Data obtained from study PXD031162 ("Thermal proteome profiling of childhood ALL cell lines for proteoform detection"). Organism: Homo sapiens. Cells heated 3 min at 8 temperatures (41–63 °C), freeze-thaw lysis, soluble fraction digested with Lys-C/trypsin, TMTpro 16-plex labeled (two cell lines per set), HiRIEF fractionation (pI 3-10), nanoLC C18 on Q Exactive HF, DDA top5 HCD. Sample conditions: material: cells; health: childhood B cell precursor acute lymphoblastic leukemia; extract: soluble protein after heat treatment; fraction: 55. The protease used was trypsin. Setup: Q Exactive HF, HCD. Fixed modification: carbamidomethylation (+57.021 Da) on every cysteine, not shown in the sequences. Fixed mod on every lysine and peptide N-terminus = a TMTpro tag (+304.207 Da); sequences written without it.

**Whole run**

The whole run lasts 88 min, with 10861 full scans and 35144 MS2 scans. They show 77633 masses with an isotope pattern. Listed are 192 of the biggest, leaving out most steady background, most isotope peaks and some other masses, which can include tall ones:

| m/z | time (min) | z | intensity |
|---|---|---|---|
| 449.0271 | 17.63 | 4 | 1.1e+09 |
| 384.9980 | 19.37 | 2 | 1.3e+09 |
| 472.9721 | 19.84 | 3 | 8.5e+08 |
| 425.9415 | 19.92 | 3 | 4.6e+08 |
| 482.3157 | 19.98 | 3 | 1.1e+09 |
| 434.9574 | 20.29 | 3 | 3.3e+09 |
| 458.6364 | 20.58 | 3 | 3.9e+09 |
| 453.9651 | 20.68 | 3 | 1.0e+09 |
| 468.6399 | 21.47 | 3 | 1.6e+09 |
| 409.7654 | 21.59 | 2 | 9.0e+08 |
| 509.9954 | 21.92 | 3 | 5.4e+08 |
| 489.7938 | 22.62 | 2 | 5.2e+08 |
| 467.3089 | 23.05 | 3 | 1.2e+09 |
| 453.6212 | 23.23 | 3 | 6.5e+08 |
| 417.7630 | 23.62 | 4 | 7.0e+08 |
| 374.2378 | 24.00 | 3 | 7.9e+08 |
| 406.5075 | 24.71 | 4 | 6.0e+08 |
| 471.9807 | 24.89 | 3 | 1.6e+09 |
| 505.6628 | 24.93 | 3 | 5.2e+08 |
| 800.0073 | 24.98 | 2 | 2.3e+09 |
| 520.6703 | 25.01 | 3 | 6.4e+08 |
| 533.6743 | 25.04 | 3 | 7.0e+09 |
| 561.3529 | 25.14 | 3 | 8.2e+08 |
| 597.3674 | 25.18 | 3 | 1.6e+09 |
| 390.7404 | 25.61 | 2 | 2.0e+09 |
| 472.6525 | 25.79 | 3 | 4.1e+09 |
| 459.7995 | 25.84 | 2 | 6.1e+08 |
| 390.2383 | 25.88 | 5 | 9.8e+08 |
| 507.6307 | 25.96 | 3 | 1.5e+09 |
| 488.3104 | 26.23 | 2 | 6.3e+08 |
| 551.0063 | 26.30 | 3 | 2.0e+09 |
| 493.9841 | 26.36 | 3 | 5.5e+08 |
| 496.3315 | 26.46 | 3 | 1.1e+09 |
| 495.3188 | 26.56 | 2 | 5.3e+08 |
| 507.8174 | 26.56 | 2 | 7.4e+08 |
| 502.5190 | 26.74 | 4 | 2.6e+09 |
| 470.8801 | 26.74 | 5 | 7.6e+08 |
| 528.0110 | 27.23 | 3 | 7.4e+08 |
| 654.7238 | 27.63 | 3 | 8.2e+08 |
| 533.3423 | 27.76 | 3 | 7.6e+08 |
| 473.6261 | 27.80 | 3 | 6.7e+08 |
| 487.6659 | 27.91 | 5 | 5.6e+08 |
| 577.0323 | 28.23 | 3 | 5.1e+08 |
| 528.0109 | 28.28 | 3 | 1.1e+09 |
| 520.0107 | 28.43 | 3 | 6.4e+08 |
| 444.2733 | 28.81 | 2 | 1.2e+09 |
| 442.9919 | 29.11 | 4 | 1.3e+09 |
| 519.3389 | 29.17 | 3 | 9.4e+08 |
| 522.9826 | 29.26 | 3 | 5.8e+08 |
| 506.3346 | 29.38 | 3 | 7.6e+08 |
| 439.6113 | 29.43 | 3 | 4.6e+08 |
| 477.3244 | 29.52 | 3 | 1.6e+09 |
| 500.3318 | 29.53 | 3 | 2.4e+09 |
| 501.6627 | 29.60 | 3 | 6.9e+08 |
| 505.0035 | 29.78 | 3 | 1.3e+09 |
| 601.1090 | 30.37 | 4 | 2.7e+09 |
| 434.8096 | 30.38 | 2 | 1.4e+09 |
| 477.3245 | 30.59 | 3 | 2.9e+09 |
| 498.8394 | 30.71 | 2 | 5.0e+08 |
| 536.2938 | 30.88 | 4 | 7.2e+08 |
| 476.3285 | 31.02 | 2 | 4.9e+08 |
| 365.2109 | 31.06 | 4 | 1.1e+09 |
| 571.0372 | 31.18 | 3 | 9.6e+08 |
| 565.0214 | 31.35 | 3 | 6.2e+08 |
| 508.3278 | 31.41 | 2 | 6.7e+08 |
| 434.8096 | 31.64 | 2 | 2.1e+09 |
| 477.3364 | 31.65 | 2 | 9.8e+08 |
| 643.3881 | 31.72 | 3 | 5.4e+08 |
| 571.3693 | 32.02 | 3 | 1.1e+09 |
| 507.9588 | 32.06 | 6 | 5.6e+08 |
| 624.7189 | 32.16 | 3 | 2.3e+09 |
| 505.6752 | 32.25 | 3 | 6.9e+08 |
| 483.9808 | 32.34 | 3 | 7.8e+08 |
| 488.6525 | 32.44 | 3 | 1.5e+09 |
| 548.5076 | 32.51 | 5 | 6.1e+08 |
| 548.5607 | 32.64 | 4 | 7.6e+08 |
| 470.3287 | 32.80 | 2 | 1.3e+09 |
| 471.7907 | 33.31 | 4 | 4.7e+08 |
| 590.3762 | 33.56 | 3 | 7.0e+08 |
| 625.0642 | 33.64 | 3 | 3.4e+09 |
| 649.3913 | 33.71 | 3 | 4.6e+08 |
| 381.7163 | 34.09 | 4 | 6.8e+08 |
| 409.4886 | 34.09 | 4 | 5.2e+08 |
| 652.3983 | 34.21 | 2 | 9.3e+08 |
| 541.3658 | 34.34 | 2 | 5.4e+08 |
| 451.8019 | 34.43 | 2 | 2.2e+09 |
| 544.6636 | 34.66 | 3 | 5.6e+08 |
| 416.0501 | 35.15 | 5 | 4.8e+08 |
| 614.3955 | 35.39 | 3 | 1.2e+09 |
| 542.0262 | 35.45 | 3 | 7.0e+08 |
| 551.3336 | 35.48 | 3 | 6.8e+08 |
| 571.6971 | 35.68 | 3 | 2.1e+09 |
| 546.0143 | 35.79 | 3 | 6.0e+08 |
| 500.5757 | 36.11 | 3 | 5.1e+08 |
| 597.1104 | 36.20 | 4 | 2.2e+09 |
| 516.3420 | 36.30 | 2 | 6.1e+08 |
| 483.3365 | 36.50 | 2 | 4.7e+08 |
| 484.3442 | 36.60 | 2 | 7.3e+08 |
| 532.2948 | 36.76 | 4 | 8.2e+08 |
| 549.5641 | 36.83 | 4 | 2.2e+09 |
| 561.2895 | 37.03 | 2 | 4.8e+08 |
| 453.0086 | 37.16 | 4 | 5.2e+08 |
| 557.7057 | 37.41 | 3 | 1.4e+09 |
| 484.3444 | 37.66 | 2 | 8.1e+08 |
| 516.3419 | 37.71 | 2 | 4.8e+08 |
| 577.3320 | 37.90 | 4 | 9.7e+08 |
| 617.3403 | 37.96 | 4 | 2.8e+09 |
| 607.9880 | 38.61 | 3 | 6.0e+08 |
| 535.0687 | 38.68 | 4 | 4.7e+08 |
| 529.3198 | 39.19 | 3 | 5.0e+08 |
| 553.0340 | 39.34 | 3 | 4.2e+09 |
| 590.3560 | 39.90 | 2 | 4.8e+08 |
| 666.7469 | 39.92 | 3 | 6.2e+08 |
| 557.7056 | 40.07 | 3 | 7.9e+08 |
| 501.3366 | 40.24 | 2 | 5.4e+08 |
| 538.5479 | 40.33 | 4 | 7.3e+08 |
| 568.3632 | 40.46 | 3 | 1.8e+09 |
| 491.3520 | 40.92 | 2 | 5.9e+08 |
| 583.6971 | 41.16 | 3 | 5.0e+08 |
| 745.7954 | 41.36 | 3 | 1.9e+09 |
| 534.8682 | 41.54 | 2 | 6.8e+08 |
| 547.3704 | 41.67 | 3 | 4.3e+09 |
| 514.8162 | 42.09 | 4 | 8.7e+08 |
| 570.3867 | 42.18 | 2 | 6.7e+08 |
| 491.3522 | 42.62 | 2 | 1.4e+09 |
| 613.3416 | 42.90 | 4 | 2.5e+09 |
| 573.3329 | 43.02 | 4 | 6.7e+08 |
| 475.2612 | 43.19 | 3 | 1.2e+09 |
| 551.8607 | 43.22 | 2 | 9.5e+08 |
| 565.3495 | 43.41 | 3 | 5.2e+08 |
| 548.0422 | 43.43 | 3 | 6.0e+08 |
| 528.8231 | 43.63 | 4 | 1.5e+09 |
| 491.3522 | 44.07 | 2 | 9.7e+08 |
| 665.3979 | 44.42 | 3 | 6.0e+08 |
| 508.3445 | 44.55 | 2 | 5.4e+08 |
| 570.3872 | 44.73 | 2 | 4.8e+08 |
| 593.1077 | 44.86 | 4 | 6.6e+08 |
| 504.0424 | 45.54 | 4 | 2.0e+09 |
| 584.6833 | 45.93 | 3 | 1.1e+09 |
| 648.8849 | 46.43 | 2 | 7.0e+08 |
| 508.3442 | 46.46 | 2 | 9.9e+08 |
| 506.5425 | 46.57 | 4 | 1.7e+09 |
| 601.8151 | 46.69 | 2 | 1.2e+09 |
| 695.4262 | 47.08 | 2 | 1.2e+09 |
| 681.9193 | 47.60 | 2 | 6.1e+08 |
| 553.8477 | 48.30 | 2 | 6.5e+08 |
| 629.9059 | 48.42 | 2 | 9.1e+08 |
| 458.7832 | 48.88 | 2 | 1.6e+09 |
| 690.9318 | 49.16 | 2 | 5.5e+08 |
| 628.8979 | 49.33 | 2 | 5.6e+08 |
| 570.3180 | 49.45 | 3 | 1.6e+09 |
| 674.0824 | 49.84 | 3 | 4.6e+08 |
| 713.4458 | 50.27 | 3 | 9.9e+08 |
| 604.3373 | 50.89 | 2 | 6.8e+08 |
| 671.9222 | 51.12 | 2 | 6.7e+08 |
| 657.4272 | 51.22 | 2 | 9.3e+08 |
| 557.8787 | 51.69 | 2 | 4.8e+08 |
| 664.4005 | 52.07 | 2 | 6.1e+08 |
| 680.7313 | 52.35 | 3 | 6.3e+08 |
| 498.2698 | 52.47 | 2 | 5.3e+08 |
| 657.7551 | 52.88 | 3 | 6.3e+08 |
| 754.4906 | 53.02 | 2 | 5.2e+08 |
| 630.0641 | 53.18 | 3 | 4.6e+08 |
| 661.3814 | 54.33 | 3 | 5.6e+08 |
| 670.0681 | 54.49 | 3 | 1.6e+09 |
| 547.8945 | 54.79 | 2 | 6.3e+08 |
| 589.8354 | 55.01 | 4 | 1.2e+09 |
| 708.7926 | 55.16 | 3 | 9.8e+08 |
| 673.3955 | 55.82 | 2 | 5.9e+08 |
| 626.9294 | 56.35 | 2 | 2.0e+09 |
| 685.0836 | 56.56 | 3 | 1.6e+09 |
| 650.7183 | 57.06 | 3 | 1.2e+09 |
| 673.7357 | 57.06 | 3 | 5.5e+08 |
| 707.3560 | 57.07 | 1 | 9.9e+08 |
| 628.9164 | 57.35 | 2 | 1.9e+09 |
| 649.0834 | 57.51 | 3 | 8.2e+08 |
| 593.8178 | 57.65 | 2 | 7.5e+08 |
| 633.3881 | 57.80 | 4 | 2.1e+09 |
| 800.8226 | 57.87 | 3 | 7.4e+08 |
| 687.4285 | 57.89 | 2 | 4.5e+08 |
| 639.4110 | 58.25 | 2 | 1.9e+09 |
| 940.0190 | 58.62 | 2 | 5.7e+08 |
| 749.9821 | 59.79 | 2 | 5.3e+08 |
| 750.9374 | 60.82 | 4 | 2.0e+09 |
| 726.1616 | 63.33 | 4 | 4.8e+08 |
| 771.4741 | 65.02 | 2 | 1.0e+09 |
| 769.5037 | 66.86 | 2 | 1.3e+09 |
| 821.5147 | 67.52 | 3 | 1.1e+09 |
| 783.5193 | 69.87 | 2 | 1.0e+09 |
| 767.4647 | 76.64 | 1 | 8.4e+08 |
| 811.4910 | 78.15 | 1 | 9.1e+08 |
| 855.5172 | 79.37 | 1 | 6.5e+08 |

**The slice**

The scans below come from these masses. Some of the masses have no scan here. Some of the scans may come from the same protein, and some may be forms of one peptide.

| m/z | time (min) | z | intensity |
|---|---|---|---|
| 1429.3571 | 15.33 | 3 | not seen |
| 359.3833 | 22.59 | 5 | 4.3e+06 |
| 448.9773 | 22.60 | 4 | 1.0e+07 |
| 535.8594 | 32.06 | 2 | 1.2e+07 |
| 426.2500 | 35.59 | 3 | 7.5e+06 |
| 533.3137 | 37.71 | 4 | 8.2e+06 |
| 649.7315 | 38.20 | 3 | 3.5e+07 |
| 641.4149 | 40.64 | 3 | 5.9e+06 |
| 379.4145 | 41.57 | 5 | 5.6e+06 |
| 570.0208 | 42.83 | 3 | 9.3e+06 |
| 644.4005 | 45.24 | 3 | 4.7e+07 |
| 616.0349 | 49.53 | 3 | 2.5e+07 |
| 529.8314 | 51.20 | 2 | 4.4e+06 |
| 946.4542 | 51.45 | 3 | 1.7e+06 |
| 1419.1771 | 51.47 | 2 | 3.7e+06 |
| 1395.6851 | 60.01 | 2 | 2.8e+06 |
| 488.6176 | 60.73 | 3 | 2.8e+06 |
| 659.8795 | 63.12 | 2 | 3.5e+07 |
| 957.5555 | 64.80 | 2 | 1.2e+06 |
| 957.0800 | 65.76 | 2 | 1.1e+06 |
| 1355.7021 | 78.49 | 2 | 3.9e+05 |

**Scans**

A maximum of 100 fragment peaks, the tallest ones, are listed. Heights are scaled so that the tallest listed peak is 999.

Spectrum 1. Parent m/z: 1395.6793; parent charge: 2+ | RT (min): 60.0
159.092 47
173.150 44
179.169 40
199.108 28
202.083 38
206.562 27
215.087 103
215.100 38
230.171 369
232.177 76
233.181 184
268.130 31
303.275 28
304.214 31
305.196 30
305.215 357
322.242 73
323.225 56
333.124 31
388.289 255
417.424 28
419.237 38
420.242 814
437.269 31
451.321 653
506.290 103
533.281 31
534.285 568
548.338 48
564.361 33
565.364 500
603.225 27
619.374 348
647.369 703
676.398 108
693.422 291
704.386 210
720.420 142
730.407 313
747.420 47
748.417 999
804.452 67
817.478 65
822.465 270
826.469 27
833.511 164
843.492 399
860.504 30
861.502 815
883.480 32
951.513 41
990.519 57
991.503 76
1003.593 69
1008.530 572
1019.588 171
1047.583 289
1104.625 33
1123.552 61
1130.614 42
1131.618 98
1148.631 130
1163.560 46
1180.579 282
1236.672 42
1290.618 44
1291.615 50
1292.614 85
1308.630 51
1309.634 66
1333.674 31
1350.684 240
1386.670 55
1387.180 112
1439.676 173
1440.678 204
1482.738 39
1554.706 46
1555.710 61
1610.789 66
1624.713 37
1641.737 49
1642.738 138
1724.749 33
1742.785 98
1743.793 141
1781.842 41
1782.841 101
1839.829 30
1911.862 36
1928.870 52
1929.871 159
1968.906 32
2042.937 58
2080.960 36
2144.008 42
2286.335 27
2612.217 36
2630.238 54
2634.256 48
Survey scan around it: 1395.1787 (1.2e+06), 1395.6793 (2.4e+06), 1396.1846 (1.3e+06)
Ion assignments: 451.321 y1 +K | 565.364 y2 +N | 693.422 y3 +Q | 822.465 y4 +E | 951.513 y5 +E | 1008.530 y6 +G | 1123.552 y7 +D | 1180.579 y8 +G | 1308.630 y9 +Q | 1439.676 y10 +M | 1554.706 y11 +D | 1641.737 y12 +S | 1742.785 y13 +T | 1928.870 y14 +W | 420.242 b1 +D | 534.285 b2 +N | 647.369 b3 +L | 748.417 b4 +T | 861.502 b5 +L | 1047.583 b6 +W | 1148.631 b7 +T | 1350.684 b9 +SD | 1781.842 b13 | 548.338 y2-NH3 | 676.398 y3-NH3 | 804.452 y4-H2O | 990.519 y6-H2O | 991.503 y6-NH3 | 1163.560 y8-NH3 | 1290.618 y9-H2O | 1291.615 y9-NH3 | 1624.713 y12-NH3 | 730.407 b4-H2O | 843.492 b5-H2O | 1130.614 b7-H2O | 1333.674 b9-NH3 | 506.290 a2 | 619.374 a3 | 720.420 a4 | 833.511 a5 | 1019.588 a6 | 1386.670 precursor-NH3(2+) | 159.092 Imm-W | 305.215 intact tag | 1131.618 b7-H2O 13C | 1292.614 y9-NH3 13C | 1309.634 y9 13C | 1387.180 precursor-NH3(2+) 13C | 1440.678 y10 13C | 1555.710 y11 13C | 1642.738 y12 13C | 1743.793 y13 13C | 1782.841 b13 13C | 1929.871 y14 13C
Likeliest peptide: DNLTLWTSDMQGDGEEQNK with an M+1 precursor
Match confidence: toss-up
Alternative assignments: DNLTLWTSDMQ(deam)GDGEEQNK (long shot)

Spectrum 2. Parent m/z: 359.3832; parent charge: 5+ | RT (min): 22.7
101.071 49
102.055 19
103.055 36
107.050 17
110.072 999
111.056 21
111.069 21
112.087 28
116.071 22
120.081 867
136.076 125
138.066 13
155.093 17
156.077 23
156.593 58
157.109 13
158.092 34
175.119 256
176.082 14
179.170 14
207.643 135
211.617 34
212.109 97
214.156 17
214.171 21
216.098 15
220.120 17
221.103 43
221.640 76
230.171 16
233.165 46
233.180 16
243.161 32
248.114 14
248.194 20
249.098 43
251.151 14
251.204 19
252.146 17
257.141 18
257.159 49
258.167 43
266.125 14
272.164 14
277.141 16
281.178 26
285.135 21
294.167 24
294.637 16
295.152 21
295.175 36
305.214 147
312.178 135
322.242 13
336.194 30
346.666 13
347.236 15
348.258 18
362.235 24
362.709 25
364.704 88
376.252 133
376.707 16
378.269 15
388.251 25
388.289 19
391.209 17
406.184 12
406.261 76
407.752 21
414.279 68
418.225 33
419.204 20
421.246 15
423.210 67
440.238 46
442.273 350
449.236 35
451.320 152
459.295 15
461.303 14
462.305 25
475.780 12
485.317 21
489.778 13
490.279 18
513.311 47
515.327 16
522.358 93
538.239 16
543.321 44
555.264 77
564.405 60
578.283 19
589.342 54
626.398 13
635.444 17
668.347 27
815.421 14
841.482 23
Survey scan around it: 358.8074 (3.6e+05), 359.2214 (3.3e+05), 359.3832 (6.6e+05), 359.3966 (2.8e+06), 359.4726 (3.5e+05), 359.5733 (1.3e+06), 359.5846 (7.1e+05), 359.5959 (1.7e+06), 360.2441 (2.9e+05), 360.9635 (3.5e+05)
Ion assignments: 175.119 y1 +R | 312.178 y2 +H | 156.593 y2(2+) | 449.236 y3 +H | 578.283 y4 +E | 346.666 y5(2+) +N | 442.273 b1 +H | 221.640 b1(2+) | 589.342 b2 +F | 295.175 b2(2+) | 376.707 b3(2+) +Y | 157.109 y1-H2O | 158.092 y1-NH3 | 294.167 y2-H2O | 295.152 y2-NH3 | 418.225 b4-H2O(2+) | 414.279 a1 | 216.098 internal TN | 102.055 Imm-E | 110.072 Imm-H | 112.087 Imm-R-NH3 | 120.081 Imm-F | 136.076 Imm-Y | 305.214 intact tag
Likeliest peptide: HFYTFTNEHHR
Match confidence: near certain

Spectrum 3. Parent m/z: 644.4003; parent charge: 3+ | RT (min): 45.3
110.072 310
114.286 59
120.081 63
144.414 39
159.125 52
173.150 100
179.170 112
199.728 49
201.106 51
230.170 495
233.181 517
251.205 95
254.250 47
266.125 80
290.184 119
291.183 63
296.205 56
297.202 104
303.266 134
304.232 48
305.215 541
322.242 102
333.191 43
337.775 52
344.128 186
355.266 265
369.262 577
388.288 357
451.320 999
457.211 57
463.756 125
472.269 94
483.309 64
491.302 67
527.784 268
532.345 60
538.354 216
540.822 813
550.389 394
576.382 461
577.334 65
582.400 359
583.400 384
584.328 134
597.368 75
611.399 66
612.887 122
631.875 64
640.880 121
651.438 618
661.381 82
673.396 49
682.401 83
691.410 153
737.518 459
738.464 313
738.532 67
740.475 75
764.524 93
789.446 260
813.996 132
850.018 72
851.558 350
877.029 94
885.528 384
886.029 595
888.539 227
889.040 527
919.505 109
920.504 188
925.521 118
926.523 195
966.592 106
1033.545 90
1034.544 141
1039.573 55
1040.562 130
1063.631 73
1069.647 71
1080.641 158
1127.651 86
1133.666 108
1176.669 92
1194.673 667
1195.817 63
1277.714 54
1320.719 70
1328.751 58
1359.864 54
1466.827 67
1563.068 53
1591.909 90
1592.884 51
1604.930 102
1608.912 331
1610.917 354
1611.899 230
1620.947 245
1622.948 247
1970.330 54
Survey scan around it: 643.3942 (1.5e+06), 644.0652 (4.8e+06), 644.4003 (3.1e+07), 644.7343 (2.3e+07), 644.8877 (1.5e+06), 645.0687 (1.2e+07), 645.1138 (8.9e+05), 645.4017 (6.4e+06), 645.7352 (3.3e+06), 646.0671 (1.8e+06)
Ion assignments: 451.320 y1 +K | 550.389 y2 +V | 651.438 y3 +T | 738.464 y4 +S | 851.558 y5 +L | 1194.673 y8 +PMD | 737.518 b1 +K | 369.262 b1(2+) | 483.309 b3(2+) +PM | 1080.641 b4 +D | 540.822 b4(2+) | 597.368 b5(2+) +L | 640.880 b6(2+) +S | 691.410 b7(2+) +T | 1176.669 y8-H2O | 631.875 b6-H2O(2+) | 682.401 b7-H2O(2+) | 344.128 internal PMD | 457.211 internal PMDL | 305.215 intact tag
Likeliest peptide: KPMDLSTVK
Match confidence: near certain

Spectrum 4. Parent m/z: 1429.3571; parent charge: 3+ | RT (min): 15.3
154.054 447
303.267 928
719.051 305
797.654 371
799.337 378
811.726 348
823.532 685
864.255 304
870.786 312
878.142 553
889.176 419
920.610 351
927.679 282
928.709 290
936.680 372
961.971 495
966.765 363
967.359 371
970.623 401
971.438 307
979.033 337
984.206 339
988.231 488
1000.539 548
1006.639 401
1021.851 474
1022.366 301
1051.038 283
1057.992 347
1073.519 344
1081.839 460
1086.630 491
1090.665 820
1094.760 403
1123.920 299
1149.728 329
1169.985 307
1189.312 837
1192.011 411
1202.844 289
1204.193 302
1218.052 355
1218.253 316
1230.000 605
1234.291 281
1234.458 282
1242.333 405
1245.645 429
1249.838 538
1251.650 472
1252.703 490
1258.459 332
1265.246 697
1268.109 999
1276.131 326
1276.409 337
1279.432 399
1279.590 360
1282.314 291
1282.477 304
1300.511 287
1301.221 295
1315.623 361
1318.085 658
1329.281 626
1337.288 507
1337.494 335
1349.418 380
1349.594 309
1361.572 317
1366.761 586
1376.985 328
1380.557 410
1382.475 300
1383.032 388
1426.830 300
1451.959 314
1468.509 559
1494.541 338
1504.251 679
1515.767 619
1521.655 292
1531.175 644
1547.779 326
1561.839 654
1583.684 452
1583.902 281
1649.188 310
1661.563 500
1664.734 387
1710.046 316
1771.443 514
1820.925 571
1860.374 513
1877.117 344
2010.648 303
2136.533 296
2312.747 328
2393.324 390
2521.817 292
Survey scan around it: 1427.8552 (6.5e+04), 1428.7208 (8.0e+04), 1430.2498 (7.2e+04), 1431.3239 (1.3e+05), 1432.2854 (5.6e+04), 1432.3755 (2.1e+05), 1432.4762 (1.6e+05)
Ion assignments: none
Likeliest peptide: no peptide assigned

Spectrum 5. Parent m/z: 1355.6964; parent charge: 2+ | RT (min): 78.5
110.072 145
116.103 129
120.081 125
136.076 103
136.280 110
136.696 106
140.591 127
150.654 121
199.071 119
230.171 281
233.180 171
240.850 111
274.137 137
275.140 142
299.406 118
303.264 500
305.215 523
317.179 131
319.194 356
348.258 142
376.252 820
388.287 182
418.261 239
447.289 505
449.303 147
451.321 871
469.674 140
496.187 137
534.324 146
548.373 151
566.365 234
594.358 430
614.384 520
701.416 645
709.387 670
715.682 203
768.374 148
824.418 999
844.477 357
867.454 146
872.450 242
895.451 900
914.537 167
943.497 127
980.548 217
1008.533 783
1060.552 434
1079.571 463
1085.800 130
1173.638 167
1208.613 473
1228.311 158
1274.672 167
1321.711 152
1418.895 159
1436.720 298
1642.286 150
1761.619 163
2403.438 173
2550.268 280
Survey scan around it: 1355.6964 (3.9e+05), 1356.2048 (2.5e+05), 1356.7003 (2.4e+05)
Ion assignments: 451.321 y1 +K | 614.384 y2 +Y | 701.416 y3 +S | 844.477 y4 +E(me) | 1060.552 y6 +SE | 1173.638 y7 +L | 1274.672 y8 +T | 376.252 b1 +A | 447.289 b2 +A | 594.358 b3 +F | 709.387 b4 +D | 824.418 b5 +D | 895.451 b6 +A | 1008.533 b7 +I | 1079.571 b8 +A | 1208.613 b9 +E | 1321.711 b10 +L | 1436.720 b11 +D | 348.258 a1 | 566.365 a3 | 867.454 a6 | 120.081 Imm-F | 136.076 Imm-Y | 305.215 intact tag
Likeliest peptide: AAFDDAIAELDTLSEE(me)SYK
Match confidence: very likely

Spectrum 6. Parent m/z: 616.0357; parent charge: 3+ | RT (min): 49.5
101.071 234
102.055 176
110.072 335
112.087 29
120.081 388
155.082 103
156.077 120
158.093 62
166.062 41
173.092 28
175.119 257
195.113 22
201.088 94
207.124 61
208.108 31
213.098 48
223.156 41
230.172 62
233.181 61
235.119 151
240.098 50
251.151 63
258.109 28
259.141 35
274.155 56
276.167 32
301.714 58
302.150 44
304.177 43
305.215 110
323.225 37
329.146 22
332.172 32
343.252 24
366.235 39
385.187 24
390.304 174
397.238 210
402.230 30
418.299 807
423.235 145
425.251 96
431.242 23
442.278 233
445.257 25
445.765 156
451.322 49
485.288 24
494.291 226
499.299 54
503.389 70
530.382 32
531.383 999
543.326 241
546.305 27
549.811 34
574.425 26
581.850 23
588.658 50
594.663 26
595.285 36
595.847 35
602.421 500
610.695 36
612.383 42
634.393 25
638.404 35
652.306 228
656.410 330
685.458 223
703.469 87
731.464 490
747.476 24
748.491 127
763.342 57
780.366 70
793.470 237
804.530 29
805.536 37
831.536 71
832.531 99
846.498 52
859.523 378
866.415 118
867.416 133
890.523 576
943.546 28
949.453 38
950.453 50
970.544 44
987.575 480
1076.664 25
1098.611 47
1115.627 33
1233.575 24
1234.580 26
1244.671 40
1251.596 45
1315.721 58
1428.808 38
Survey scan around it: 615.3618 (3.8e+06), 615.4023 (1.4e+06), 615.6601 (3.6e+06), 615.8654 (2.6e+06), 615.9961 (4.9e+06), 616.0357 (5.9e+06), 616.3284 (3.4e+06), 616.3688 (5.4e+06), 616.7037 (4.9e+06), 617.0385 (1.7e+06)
Ion assignments: 175.119 y1 +R | 442.278 y4 +PGI | 543.326 y5 +T | 656.410 y6 +L | 793.470 y7 +H | 397.238 y7(2+) | 890.523 y8 +P | 445.765 y8(2+) | 987.575 y9 +P | 494.291 y9(2+) | 1115.627 y10 +Q | 1244.671 y11 +E | 1315.721 y12 +A | 1428.808 y13 +I | 418.299 b1 +L | 531.383 b2 +I | 602.421 b3 +A | 731.464 b4 +E | 859.523 b5 +Q | 595.847 b8(2+) +PPH | 158.093 y1-NH3 | 425.251 y4-NH3 | 638.404 y6-H2O | 970.544 y9-NH3 | 485.288 y9-H2O(2+) | 1098.611 y10-NH3 | 549.811 y10-NH3(2+) | 390.304 a1 | 503.389 a2 | 574.425 a3 | 703.469 a4 | 155.082 internal PG | 173.092 internal AE-CO | 195.113 internal PP | 201.088 internal AE | 207.124 internal PH-CO | 223.156 internal HL-CO | 235.119 internal PH | 240.098 internal EQ-H2O | 251.151 internal HL | 258.109 internal EQ | 329.146 internal AEQ | 332.172 internal PPH | 445.257 internal PPHL | 546.305 internal PPHLT | 101.071 Imm-Q | 102.055 Imm-E | 110.072 Imm-H | 112.087 Imm-R-NH3 | 305.215 intact tag
Likeliest peptide: LIAEQPPHLTPGIR
Match confidence: near certain

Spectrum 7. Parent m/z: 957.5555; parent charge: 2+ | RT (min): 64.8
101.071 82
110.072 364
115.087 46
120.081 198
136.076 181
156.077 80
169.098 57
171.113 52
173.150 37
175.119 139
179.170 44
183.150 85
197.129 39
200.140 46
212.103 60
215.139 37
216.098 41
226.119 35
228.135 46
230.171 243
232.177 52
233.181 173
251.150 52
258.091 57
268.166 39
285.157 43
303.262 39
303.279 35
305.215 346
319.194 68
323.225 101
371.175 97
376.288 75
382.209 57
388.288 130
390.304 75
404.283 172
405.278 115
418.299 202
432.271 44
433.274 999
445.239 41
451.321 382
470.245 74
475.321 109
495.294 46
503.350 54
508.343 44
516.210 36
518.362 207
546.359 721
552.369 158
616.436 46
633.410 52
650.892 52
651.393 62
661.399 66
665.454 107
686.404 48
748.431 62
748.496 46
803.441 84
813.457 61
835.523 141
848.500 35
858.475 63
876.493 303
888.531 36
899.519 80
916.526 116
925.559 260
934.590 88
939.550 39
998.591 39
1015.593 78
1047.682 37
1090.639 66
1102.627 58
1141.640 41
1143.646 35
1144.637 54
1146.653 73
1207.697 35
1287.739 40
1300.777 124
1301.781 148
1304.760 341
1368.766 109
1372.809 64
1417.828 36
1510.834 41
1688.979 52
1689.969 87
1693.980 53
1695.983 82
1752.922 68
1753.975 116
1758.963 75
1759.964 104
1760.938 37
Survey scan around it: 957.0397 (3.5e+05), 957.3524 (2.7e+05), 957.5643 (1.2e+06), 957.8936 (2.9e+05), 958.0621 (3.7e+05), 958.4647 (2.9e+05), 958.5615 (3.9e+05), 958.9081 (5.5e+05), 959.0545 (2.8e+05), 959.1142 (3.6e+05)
Ion assignments: 451.321 y1 +K | 552.369 y2 +T | 665.454 y3 +L | 899.519 y5 +SM(ox) | 998.591 y6 +V | 1368.766 y9 +PCI | 433.274 b1 +Q | 546.359 b2 +I | 803.441 b4 +PC | 916.526 b5 +I | 1015.593 b6 +V | 1102.627 b7 +S | 835.523 y5-CH4SO | 934.590 y6-CH4SO | 1047.682 y7-CH4SO | 1304.760 y9-CH4SO | 405.278 a1 | 518.362 a2 | 888.531 a5 | 925.559 precursor-CH4SO(2+) | 371.175 internal IPC | 470.245 internal PCIV | 101.071 Imm-Q | 305.215 intact tag
Likeliest peptide: QIPCIVSM(ox)LTK
Match confidence: near certain

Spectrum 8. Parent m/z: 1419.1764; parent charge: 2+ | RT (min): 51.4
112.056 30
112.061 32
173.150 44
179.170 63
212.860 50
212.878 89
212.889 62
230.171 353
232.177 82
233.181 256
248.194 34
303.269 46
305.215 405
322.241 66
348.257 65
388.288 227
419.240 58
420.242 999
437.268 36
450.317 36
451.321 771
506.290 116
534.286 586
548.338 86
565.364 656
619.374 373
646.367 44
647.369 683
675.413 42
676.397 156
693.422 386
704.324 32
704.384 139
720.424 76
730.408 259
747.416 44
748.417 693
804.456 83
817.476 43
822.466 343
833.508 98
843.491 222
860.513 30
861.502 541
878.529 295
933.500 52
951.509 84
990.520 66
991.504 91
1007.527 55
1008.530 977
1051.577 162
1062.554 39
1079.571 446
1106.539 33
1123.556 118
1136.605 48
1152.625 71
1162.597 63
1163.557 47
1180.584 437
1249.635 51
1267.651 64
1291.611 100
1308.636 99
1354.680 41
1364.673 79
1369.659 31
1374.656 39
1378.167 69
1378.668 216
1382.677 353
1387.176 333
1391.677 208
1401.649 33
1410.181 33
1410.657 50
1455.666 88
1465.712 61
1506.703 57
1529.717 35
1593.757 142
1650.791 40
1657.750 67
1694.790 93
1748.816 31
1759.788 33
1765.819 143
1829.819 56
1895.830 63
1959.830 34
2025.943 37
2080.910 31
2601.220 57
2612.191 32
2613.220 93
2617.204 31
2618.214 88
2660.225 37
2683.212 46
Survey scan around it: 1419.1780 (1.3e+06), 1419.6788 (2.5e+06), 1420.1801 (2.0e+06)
Ion assignments: 451.321 y1 +K | 565.364 y2 +N | 693.422 y3 +Q | 822.466 y4 +E | 951.509 y5 +E | 1008.530 y6 +G | 1123.556 y7 +D | 1180.584 y8 +G | 1308.636 y9 +Q | 1455.666 y10 +M(ox) | 420.242 b1 +D | 534.286 b2 +N | 647.369 b3 +L | 748.417 b4 +T | 861.502 b5 +L | 1079.571 b6 +W(diox) | 1267.651 b8 +TS | 1382.677 b9 +D | 1529.717 b10 +M(ox) | 1829.819 b13 +QGD | 548.338 y2-NH3 | 675.413 y3-H2O | 676.397 y3-NH3 | 804.456 y4-H2O | 933.500 y5-H2O | 990.520 y6-H2O | 991.504 y6-NH3 | 1106.539 y7-NH3 | 1163.557 y8-NH3 | 1291.611 y9-NH3 | 1391.677 y10-CH4SO | 1506.703 y11-CH4SO | 1694.790 y13-CH4SO | 1959.830 y14-NH3 | 2025.943 y15-CH4SO | 730.408 b4-H2O | 843.491 b5-H2O | 1062.554 b6-NH3 | 1249.635 b8-H2O | 1364.673 b9-H2O | 1465.712 b10-CH4SO | 1650.791 b12-CH4SO | 1765.819 b13-CH4SO | 506.290 a2 | 619.374 a3 | 720.424 a4 | 833.508 a5 | 1051.577 a6 | 1354.680 a9 | 1387.176 precursor-CH4SO(2+) | 1410.181 precursor-H2O(2+) | 1410.657 precursor-NH3(2+) | 305.215 intact tag
Likeliest peptide: DNLTLW(diox)TSDM(ox)QGDGEEQNK
Match confidence: very likely

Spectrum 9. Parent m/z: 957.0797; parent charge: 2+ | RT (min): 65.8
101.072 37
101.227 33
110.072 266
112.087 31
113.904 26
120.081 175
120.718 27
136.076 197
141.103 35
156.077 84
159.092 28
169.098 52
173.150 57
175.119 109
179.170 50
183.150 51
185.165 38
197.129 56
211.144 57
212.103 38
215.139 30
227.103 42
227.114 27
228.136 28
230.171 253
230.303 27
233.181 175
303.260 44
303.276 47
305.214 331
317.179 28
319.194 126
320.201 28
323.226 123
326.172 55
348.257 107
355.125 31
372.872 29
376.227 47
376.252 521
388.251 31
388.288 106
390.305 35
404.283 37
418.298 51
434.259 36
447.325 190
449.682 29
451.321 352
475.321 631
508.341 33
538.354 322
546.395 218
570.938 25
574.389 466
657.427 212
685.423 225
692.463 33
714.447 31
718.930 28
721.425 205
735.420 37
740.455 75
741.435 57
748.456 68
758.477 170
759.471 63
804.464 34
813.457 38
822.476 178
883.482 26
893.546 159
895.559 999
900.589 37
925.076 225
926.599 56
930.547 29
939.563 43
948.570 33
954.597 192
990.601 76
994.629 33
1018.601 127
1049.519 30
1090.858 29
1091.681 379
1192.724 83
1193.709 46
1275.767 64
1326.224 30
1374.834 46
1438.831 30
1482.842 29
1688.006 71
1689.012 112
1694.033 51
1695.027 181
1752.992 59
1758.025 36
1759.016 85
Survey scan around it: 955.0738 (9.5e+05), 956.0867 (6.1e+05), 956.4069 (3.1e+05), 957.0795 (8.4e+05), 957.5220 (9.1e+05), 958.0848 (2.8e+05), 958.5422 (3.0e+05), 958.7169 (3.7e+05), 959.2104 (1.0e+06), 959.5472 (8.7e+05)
Ion assignments: 451.321 y1 +K | 538.354 y2 +S | 685.423 y3 +F | 895.559 y5 +PL | 994.629 y6 +V | 1091.681 y7 +P | 1192.724 y8 +T | 1438.831 y10 +VM(ox) | 376.252 b1 +A | 475.321 b2 +V | 574.389 b3 +V | 721.425 b4 +M(ox) | 822.476 b5 +T | 1018.601 b7 +PV | 1275.767 y9-CH4SO | 1374.834 y10-CH4SO | 657.427 b4-CH4SO | 758.477 b5-CH4SO | 804.464 b5-H2O | 954.597 b7-CH4SO | 348.257 a1 | 447.325 a2 | 546.395 a3 | 990.601 a7 | 925.076 precursor-CH4SO(2+) | 948.570 precursor-NH3(2+) | 183.150 internal PL-CO | 197.129 internal PV | 211.144 internal PL | 120.081 Imm-F | 305.214 intact tag
Likeliest peptide: AVVM(ox)TPVPLFSK
Match confidence: near certain

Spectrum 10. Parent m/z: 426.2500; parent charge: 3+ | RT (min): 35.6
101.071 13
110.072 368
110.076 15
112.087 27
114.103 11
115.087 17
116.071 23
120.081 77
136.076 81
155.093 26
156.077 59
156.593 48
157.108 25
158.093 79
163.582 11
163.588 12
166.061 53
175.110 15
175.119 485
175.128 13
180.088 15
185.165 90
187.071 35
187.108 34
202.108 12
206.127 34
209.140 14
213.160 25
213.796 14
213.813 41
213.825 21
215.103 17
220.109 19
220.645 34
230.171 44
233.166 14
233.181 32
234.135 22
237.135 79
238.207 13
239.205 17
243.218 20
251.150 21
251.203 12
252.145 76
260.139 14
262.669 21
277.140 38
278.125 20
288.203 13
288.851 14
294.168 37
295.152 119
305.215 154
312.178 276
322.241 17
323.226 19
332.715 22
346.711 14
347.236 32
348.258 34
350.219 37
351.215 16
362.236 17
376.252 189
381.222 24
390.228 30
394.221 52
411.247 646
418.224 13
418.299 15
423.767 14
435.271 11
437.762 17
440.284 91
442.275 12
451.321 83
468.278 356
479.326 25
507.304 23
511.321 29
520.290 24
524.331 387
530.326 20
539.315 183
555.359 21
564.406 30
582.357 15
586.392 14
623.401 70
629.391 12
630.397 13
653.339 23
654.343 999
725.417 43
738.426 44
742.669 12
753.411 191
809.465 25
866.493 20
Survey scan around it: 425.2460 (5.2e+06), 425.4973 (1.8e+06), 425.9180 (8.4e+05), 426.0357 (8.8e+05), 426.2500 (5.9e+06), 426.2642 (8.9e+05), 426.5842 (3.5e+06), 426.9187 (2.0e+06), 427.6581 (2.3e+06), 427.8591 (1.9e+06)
Ion assignments: 175.119 y1 +R | 312.178 y2 +H | 156.593 y2(2+) | 411.247 y3 +V | 206.127 y3(2+) | 524.331 y4 +I | 262.669 y4(2+) | 623.401 y5 +V | 738.426 y6 +D | 809.465 y7 +A | 468.278 b1 +Y | 539.315 b2 +A | 654.343 b3 +D | 753.411 b4 +V | 866.493 b5 +I | 157.108 y1-H2O | 158.093 y1-NH3 | 294.168 y2-H2O | 295.152 y2-NH3 | 394.221 y3-NH3 | 507.304 y4-NH3 | 440.284 a1 | 511.321 a2 | 725.417 a4 | 185.165 internal VI-CO | 187.071 internal AD | 187.108 internal DV-CO | 209.140 internal VH-CO | 213.160 internal VI | 215.103 internal DV | 237.135 internal VH | 350.219 internal IVH | 110.072 Imm-H | 112.087 Imm-R-NH3 | 136.076 Imm-Y | 305.215 intact tag
Likeliest peptide: YADVIVHR
Match confidence: near certain

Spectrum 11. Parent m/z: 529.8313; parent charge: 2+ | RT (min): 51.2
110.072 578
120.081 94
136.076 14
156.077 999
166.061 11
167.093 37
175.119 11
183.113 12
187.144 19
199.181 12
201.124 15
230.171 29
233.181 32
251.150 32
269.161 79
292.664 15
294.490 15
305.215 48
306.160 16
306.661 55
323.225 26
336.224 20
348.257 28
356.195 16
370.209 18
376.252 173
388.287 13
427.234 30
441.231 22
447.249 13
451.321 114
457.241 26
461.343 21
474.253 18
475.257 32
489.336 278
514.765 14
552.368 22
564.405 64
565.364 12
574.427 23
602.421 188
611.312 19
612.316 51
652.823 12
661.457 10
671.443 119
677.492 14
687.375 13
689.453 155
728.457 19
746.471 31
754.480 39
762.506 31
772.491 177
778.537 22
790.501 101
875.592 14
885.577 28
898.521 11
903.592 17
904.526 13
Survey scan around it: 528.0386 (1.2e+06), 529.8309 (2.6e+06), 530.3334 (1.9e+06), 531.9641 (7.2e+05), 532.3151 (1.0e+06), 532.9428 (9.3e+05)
Ion assignments: 156.077 y1 +H | 269.161 y2 +L | 370.209 y3 +T | 457.241 y4 +S | 376.252 b1 +A | 489.336 b2 +L | 602.421 b3 +L | 689.453 b4 +S | 790.501 b5 +T | 903.592 b6 +L | 251.150 y2-H2O | 671.443 b4-H2O | 772.491 b5-H2O | 885.577 b6-H2O | 348.257 a1 | 461.343 a2 | 574.427 a3 | 661.457 a4 | 762.506 a5 | 875.592 a6 | 183.113 internal LS-H2O | 201.124 internal LS | 110.072 Imm-H | 305.215 intact tag
Likeliest peptide: ALLSTLH
Match confidence: near certain

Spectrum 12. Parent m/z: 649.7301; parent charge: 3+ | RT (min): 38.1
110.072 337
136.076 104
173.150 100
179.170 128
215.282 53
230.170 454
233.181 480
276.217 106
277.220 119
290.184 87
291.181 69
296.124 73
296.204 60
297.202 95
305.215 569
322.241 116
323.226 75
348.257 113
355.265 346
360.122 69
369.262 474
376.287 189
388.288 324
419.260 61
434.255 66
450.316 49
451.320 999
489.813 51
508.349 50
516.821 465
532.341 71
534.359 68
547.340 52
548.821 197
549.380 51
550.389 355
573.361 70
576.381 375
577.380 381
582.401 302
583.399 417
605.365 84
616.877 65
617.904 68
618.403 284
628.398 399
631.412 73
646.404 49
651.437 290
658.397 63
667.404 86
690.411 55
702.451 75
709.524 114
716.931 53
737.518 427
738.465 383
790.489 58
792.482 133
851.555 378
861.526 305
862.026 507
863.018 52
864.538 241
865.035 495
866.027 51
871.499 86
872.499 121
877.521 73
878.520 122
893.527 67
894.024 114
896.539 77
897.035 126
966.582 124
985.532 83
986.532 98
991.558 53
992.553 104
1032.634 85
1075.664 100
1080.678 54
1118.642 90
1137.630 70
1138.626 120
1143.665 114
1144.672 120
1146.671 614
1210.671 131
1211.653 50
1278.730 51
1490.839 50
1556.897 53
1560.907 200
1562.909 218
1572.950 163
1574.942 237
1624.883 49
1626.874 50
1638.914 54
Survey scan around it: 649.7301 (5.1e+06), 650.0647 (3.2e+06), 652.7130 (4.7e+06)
Relative to scan 3, the neutral mass is about 15.99 Da heavier. The peaks in common include scan 3's b1, b1(2+), y1, y2, y3, y4 and y5. Moved by the same mass, divided by the ion's charge: that scan's b4(2+) to 548.821, b5(2+) to 605.365, y8 to 1210.671.
Ion assignments: 451.320 y1 +K | 550.389 y2 +V | 651.437 y3 +T | 738.465 y4 +S | 851.555 y5 +L | 966.582 y6 +D | 1210.671 y8 +PM(ox) | 737.518 b1 +K | 369.262 b1(2+) | 548.821 b4(2+) +PM(ox)D | 605.365 b5(2+) +L | 1146.671 y8-CH4SO | 1032.634 b4-CH4SO | 1278.730 b6-H2O | 709.524 a1 | 628.398 precursor-CH4SO(3+) | 360.122 internal PM(ox)D | 305.215 intact tag
Likeliest peptide: KPM(ox)DLSTVK
Match confidence: near certain

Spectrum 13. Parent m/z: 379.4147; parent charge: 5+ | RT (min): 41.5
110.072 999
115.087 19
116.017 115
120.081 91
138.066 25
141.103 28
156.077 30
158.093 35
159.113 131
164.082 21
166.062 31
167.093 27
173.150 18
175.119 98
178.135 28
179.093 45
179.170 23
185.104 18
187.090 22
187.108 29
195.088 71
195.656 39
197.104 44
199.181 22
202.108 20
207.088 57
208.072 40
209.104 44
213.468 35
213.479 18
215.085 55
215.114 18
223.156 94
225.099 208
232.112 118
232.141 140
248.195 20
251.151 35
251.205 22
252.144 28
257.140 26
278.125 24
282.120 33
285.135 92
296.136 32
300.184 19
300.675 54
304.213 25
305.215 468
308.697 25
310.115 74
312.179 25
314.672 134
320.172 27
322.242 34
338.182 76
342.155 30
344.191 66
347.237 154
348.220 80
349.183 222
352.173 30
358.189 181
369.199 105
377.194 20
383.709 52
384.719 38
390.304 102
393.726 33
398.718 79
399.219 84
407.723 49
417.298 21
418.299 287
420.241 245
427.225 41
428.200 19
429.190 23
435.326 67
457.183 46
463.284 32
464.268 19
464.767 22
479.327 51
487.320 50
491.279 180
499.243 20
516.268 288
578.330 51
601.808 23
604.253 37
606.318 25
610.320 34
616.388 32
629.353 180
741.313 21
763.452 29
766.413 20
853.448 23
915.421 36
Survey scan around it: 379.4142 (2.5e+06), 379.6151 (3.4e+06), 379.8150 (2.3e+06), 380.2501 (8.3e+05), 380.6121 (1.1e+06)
Ion assignments: 175.119 y1 +R | 232.141 y2 +G | 369.199 y3 +H | 185.104 y3(2+) | 516.268 y4 +F | 629.353 y5 +I | 766.413 y6 +H | 383.709 y6(2+) | 853.448 y7 +S | 427.225 y7(2+) | 420.241 b1 +D | 491.279 b2 +A | 314.672 b3(2+) +H | 358.189 b4(2+) +S | 407.723 b5(2+) +V | 464.268 b6(2+) +L | 158.093 y1-NH3 | 215.114 y2-NH3 | 352.173 y3-NH3 | 499.243 y4-NH3 | 349.183 b4-H2O(2+) | 398.718 b5-H2O(2+) | 463.284 a2 | 159.113 internal SV-CO | 167.093 internal HG-CO | 187.108 internal SV | 195.088 internal HG | 197.104 internal HS-CO | 207.088 internal HS-H2O | 209.104 internal AH | 223.156 internal HI-CO | 225.099 internal HS | 251.151 internal HI | 257.140 internal FH-CO | 278.125 internal AHS-H2O | 285.135 internal FH | 296.136 internal AHS | 320.172 internal LSH-H2O | 338.182 internal LSH | 342.155 internal FHG | 110.072 Imm-H | 120.081 Imm-F | 305.215 intact tag | 464.767 b6(2+) 13C
Likeliest peptide: DAHSVLLSHIFHGR
Match confidence: near certain

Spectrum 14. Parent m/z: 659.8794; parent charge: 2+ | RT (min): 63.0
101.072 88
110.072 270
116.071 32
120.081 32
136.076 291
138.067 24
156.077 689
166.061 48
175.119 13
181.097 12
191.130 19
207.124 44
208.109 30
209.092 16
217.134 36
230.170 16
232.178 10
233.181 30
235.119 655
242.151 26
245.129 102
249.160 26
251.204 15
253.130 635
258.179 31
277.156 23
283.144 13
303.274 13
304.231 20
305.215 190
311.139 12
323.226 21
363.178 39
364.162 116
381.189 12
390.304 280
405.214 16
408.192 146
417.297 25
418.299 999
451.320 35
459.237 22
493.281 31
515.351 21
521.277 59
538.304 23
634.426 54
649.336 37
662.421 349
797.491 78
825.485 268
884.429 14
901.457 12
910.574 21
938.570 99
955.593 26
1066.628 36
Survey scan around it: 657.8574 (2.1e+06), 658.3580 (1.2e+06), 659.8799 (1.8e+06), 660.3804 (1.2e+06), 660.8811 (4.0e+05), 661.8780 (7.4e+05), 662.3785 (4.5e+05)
Ion assignments: 156.077 y1 +H | 253.130 y2 +P | 381.189 y3 +Q | 901.457 y7 | 418.299 b1 +I | 515.351 b2 +P | 662.421 b3 +F | 825.485 b4 +Y | 938.570 b5 +L | 1066.628 b6 +Q | 138.067 y1-H2O | 235.119 y2-H2O | 363.178 y3-H2O | 364.162 y3-NH3 | 884.429 y7-NH3 | 390.304 a1 | 634.426 a3 | 797.491 a4 | 910.574 a5 | 217.134 internal PF-CO | 242.151 internal LQ | 245.129 internal PF | 249.160 internal YL-CO | 277.156 internal YL | 283.144 internal FY-CO | 311.139 internal FY | 405.214 internal YLQ | 408.192 internal PFY | 521.277 internal PFYL | 649.336 internal PFYLQ | 101.072 Imm-Q | 110.072 Imm-H | 120.081 Imm-F | 136.076 Imm-Y | 305.215 intact tag
Likeliest peptide: IPFYLQPH
Match confidence: near certain

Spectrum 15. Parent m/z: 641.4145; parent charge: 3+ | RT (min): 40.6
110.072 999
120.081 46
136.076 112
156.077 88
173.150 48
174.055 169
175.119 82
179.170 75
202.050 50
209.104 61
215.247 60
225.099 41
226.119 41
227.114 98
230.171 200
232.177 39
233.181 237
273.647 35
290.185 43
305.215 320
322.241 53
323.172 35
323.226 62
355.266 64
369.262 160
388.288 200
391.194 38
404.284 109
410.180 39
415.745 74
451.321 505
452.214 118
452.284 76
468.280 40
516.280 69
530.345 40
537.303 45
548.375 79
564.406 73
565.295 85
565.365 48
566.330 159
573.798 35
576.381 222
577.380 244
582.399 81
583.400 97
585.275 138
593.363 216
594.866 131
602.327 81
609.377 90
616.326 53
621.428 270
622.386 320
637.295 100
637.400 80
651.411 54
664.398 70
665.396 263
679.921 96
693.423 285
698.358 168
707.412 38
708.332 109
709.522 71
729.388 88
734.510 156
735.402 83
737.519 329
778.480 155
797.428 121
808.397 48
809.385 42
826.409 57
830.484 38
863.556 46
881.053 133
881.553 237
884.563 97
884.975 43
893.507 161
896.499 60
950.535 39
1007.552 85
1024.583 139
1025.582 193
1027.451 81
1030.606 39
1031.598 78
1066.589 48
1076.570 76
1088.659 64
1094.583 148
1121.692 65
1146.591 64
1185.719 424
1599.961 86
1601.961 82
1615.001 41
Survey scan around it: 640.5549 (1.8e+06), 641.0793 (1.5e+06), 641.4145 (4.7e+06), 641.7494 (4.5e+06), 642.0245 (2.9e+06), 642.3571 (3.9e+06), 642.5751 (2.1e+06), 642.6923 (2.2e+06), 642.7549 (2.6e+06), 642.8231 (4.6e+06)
Ion assignments: 451.321 y1 +K | 564.406 y2 +I | 621.428 y3 +G | 734.510 y4 +I | 863.556 y5 +E | 1088.659 y7 +PQ | 1185.719 y8 +P | 593.363 y8(2+) | 737.519 b1 +K | 369.262 b1(2+) | 530.345 b4(2+) +PPQ | 594.866 b5(2+) +E | 651.411 b6(2+) +I | 679.921 b7(2+) +G | 709.522 a1 | 323.172 internal PPQ | 452.214 internal PPQE | 565.295 internal PPQEI | 305.215 intact tag
Likeliest peptide: KPPQEIGIK
Match confidence: near certain

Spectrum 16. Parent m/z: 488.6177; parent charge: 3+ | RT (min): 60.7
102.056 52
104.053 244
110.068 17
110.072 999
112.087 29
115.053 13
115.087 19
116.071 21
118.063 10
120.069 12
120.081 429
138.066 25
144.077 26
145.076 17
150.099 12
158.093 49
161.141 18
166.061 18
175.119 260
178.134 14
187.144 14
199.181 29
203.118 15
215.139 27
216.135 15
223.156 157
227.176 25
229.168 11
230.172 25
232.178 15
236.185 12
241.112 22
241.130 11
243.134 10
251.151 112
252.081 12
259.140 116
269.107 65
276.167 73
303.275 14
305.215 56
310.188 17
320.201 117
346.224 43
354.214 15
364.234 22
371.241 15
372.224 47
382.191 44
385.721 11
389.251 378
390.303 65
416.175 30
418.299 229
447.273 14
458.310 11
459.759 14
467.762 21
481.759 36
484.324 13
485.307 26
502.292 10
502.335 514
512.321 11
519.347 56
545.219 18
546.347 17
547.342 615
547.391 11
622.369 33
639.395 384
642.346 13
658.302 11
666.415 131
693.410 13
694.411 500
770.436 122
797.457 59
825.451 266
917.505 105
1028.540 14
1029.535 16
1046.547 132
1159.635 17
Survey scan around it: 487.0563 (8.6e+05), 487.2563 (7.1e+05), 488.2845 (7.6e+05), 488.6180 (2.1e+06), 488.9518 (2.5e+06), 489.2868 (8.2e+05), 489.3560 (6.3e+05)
Ion assignments: 175.119 y1 +R | 276.167 y2 +T | 389.251 y3 +L | 502.335 y4 +I | 639.395 y5 +H | 320.201 y5(2+) | 770.436 y6 +M | 385.721 y6(2+) | 917.505 y7 +F | 1046.547 y8 +E | 418.299 b1 +L | 547.342 b2 +E | 694.411 b3 +F | 825.451 b4 +M | 481.759 b5(2+) +H | 158.093 y1-NH3 | 259.140 y2-NH3 | 371.241 y3-H2O | 372.224 y3-NH3 | 484.324 y4-H2O | 485.307 y4-NH3 | 622.369 y5-NH3 | 1028.540 y8-H2O | 390.303 a1 | 519.347 a2 | 666.415 a3 | 797.457 a4 | 187.144 internal LT-CO | 199.181 internal IL-CO | 215.139 internal LT | 223.156 internal HI-CO | 227.176 internal IL | 241.112 internal MH-CO | 251.151 internal HI | 269.107 internal MH | 364.234 internal HIL | 382.191 internal MHI | 416.175 internal FMH | 545.219 internal EFMH | 102.056 Imm-E | 104.053 Imm-M | 110.072 Imm-H | 112.087 Imm-R-NH3 | 120.081 Imm-F | 305.215 intact tag | 1029.535 y8-H2O 13C
Likeliest peptide: LEFMHILTR
Match confidence: near certain

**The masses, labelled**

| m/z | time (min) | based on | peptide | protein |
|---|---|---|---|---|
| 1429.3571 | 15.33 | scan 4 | unknown | - |
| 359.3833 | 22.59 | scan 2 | HFYTFTNEHHR | DIS3 |
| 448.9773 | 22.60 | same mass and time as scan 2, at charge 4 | HFYTFTNEHHR | DIS3 |
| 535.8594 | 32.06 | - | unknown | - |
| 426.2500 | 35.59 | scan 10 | YADVIVHR | DIS3 |
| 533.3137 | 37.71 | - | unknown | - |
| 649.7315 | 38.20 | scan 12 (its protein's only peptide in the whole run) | KPM(ox)DLSTVK | TRIM33 (rests on one peptide) |
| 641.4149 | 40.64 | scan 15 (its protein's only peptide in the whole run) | KPPQEIGIK | INTS6L (rests on one peptide) |
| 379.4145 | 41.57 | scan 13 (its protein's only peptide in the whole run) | DAHSVLLSHIFHGR | H6PD (rests on one peptide) |
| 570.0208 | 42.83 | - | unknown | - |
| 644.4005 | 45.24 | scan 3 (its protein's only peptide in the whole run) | KPMDLSTVK | TRIM33 (rests on one peptide) |
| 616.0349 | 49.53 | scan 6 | LIAEQPPHLTPGIR | PSPH |
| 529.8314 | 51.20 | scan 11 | ALLSTLH | GAK |
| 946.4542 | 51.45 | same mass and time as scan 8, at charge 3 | DNLTLW(diox)TSDM(ox)QGDGEEQNK | YWHAE |
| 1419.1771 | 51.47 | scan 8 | DNLTLW(diox)TSDM(ox)QGDGEEQNK | YWHAE |
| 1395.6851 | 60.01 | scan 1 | DNLTLWTSDMQGDGEEQNK with an M+1 precursor (uncertain) | YWHAE |
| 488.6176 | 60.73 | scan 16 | LEFMHILTR | CASP3 |
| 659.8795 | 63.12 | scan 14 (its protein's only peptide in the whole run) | IPFYLQPH | WDR48 (rests on one peptide) |
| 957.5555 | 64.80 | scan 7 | QIPCIVSM(ox)LTK | CASP3 |
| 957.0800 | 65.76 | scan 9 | AVVM(ox)TPVPLFSK | GAK |
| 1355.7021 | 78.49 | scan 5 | AAFDDAIAELDTLSEE(me)SYK | YWHAE |

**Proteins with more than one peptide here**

- Scans 1, 5 and 8: 2 peptides of 14-3-3 protein epsilon (YWHAE, P62258). These scans cover residues 197-215 and 226-244 of its 255 residues.
- Scans 2 and 10: 2 peptides of Exosome complex exonuclease RRP44 (DIS3, Q9Y2L1). These scans cover residues 119-129 and 782-789 of its 958 residues.
- Scans 7 and 16: 2 peptides of Caspase-3 (CASP3, P42574). These scans cover residues 230-238 and 261-271 of its 277 residues.
- Scans 9 and 11: 2 peptides of Cyclin-G-associated kinase (GAK, O14976). These scans cover residues 579-590 and 1233-1239 of its 1311 residues.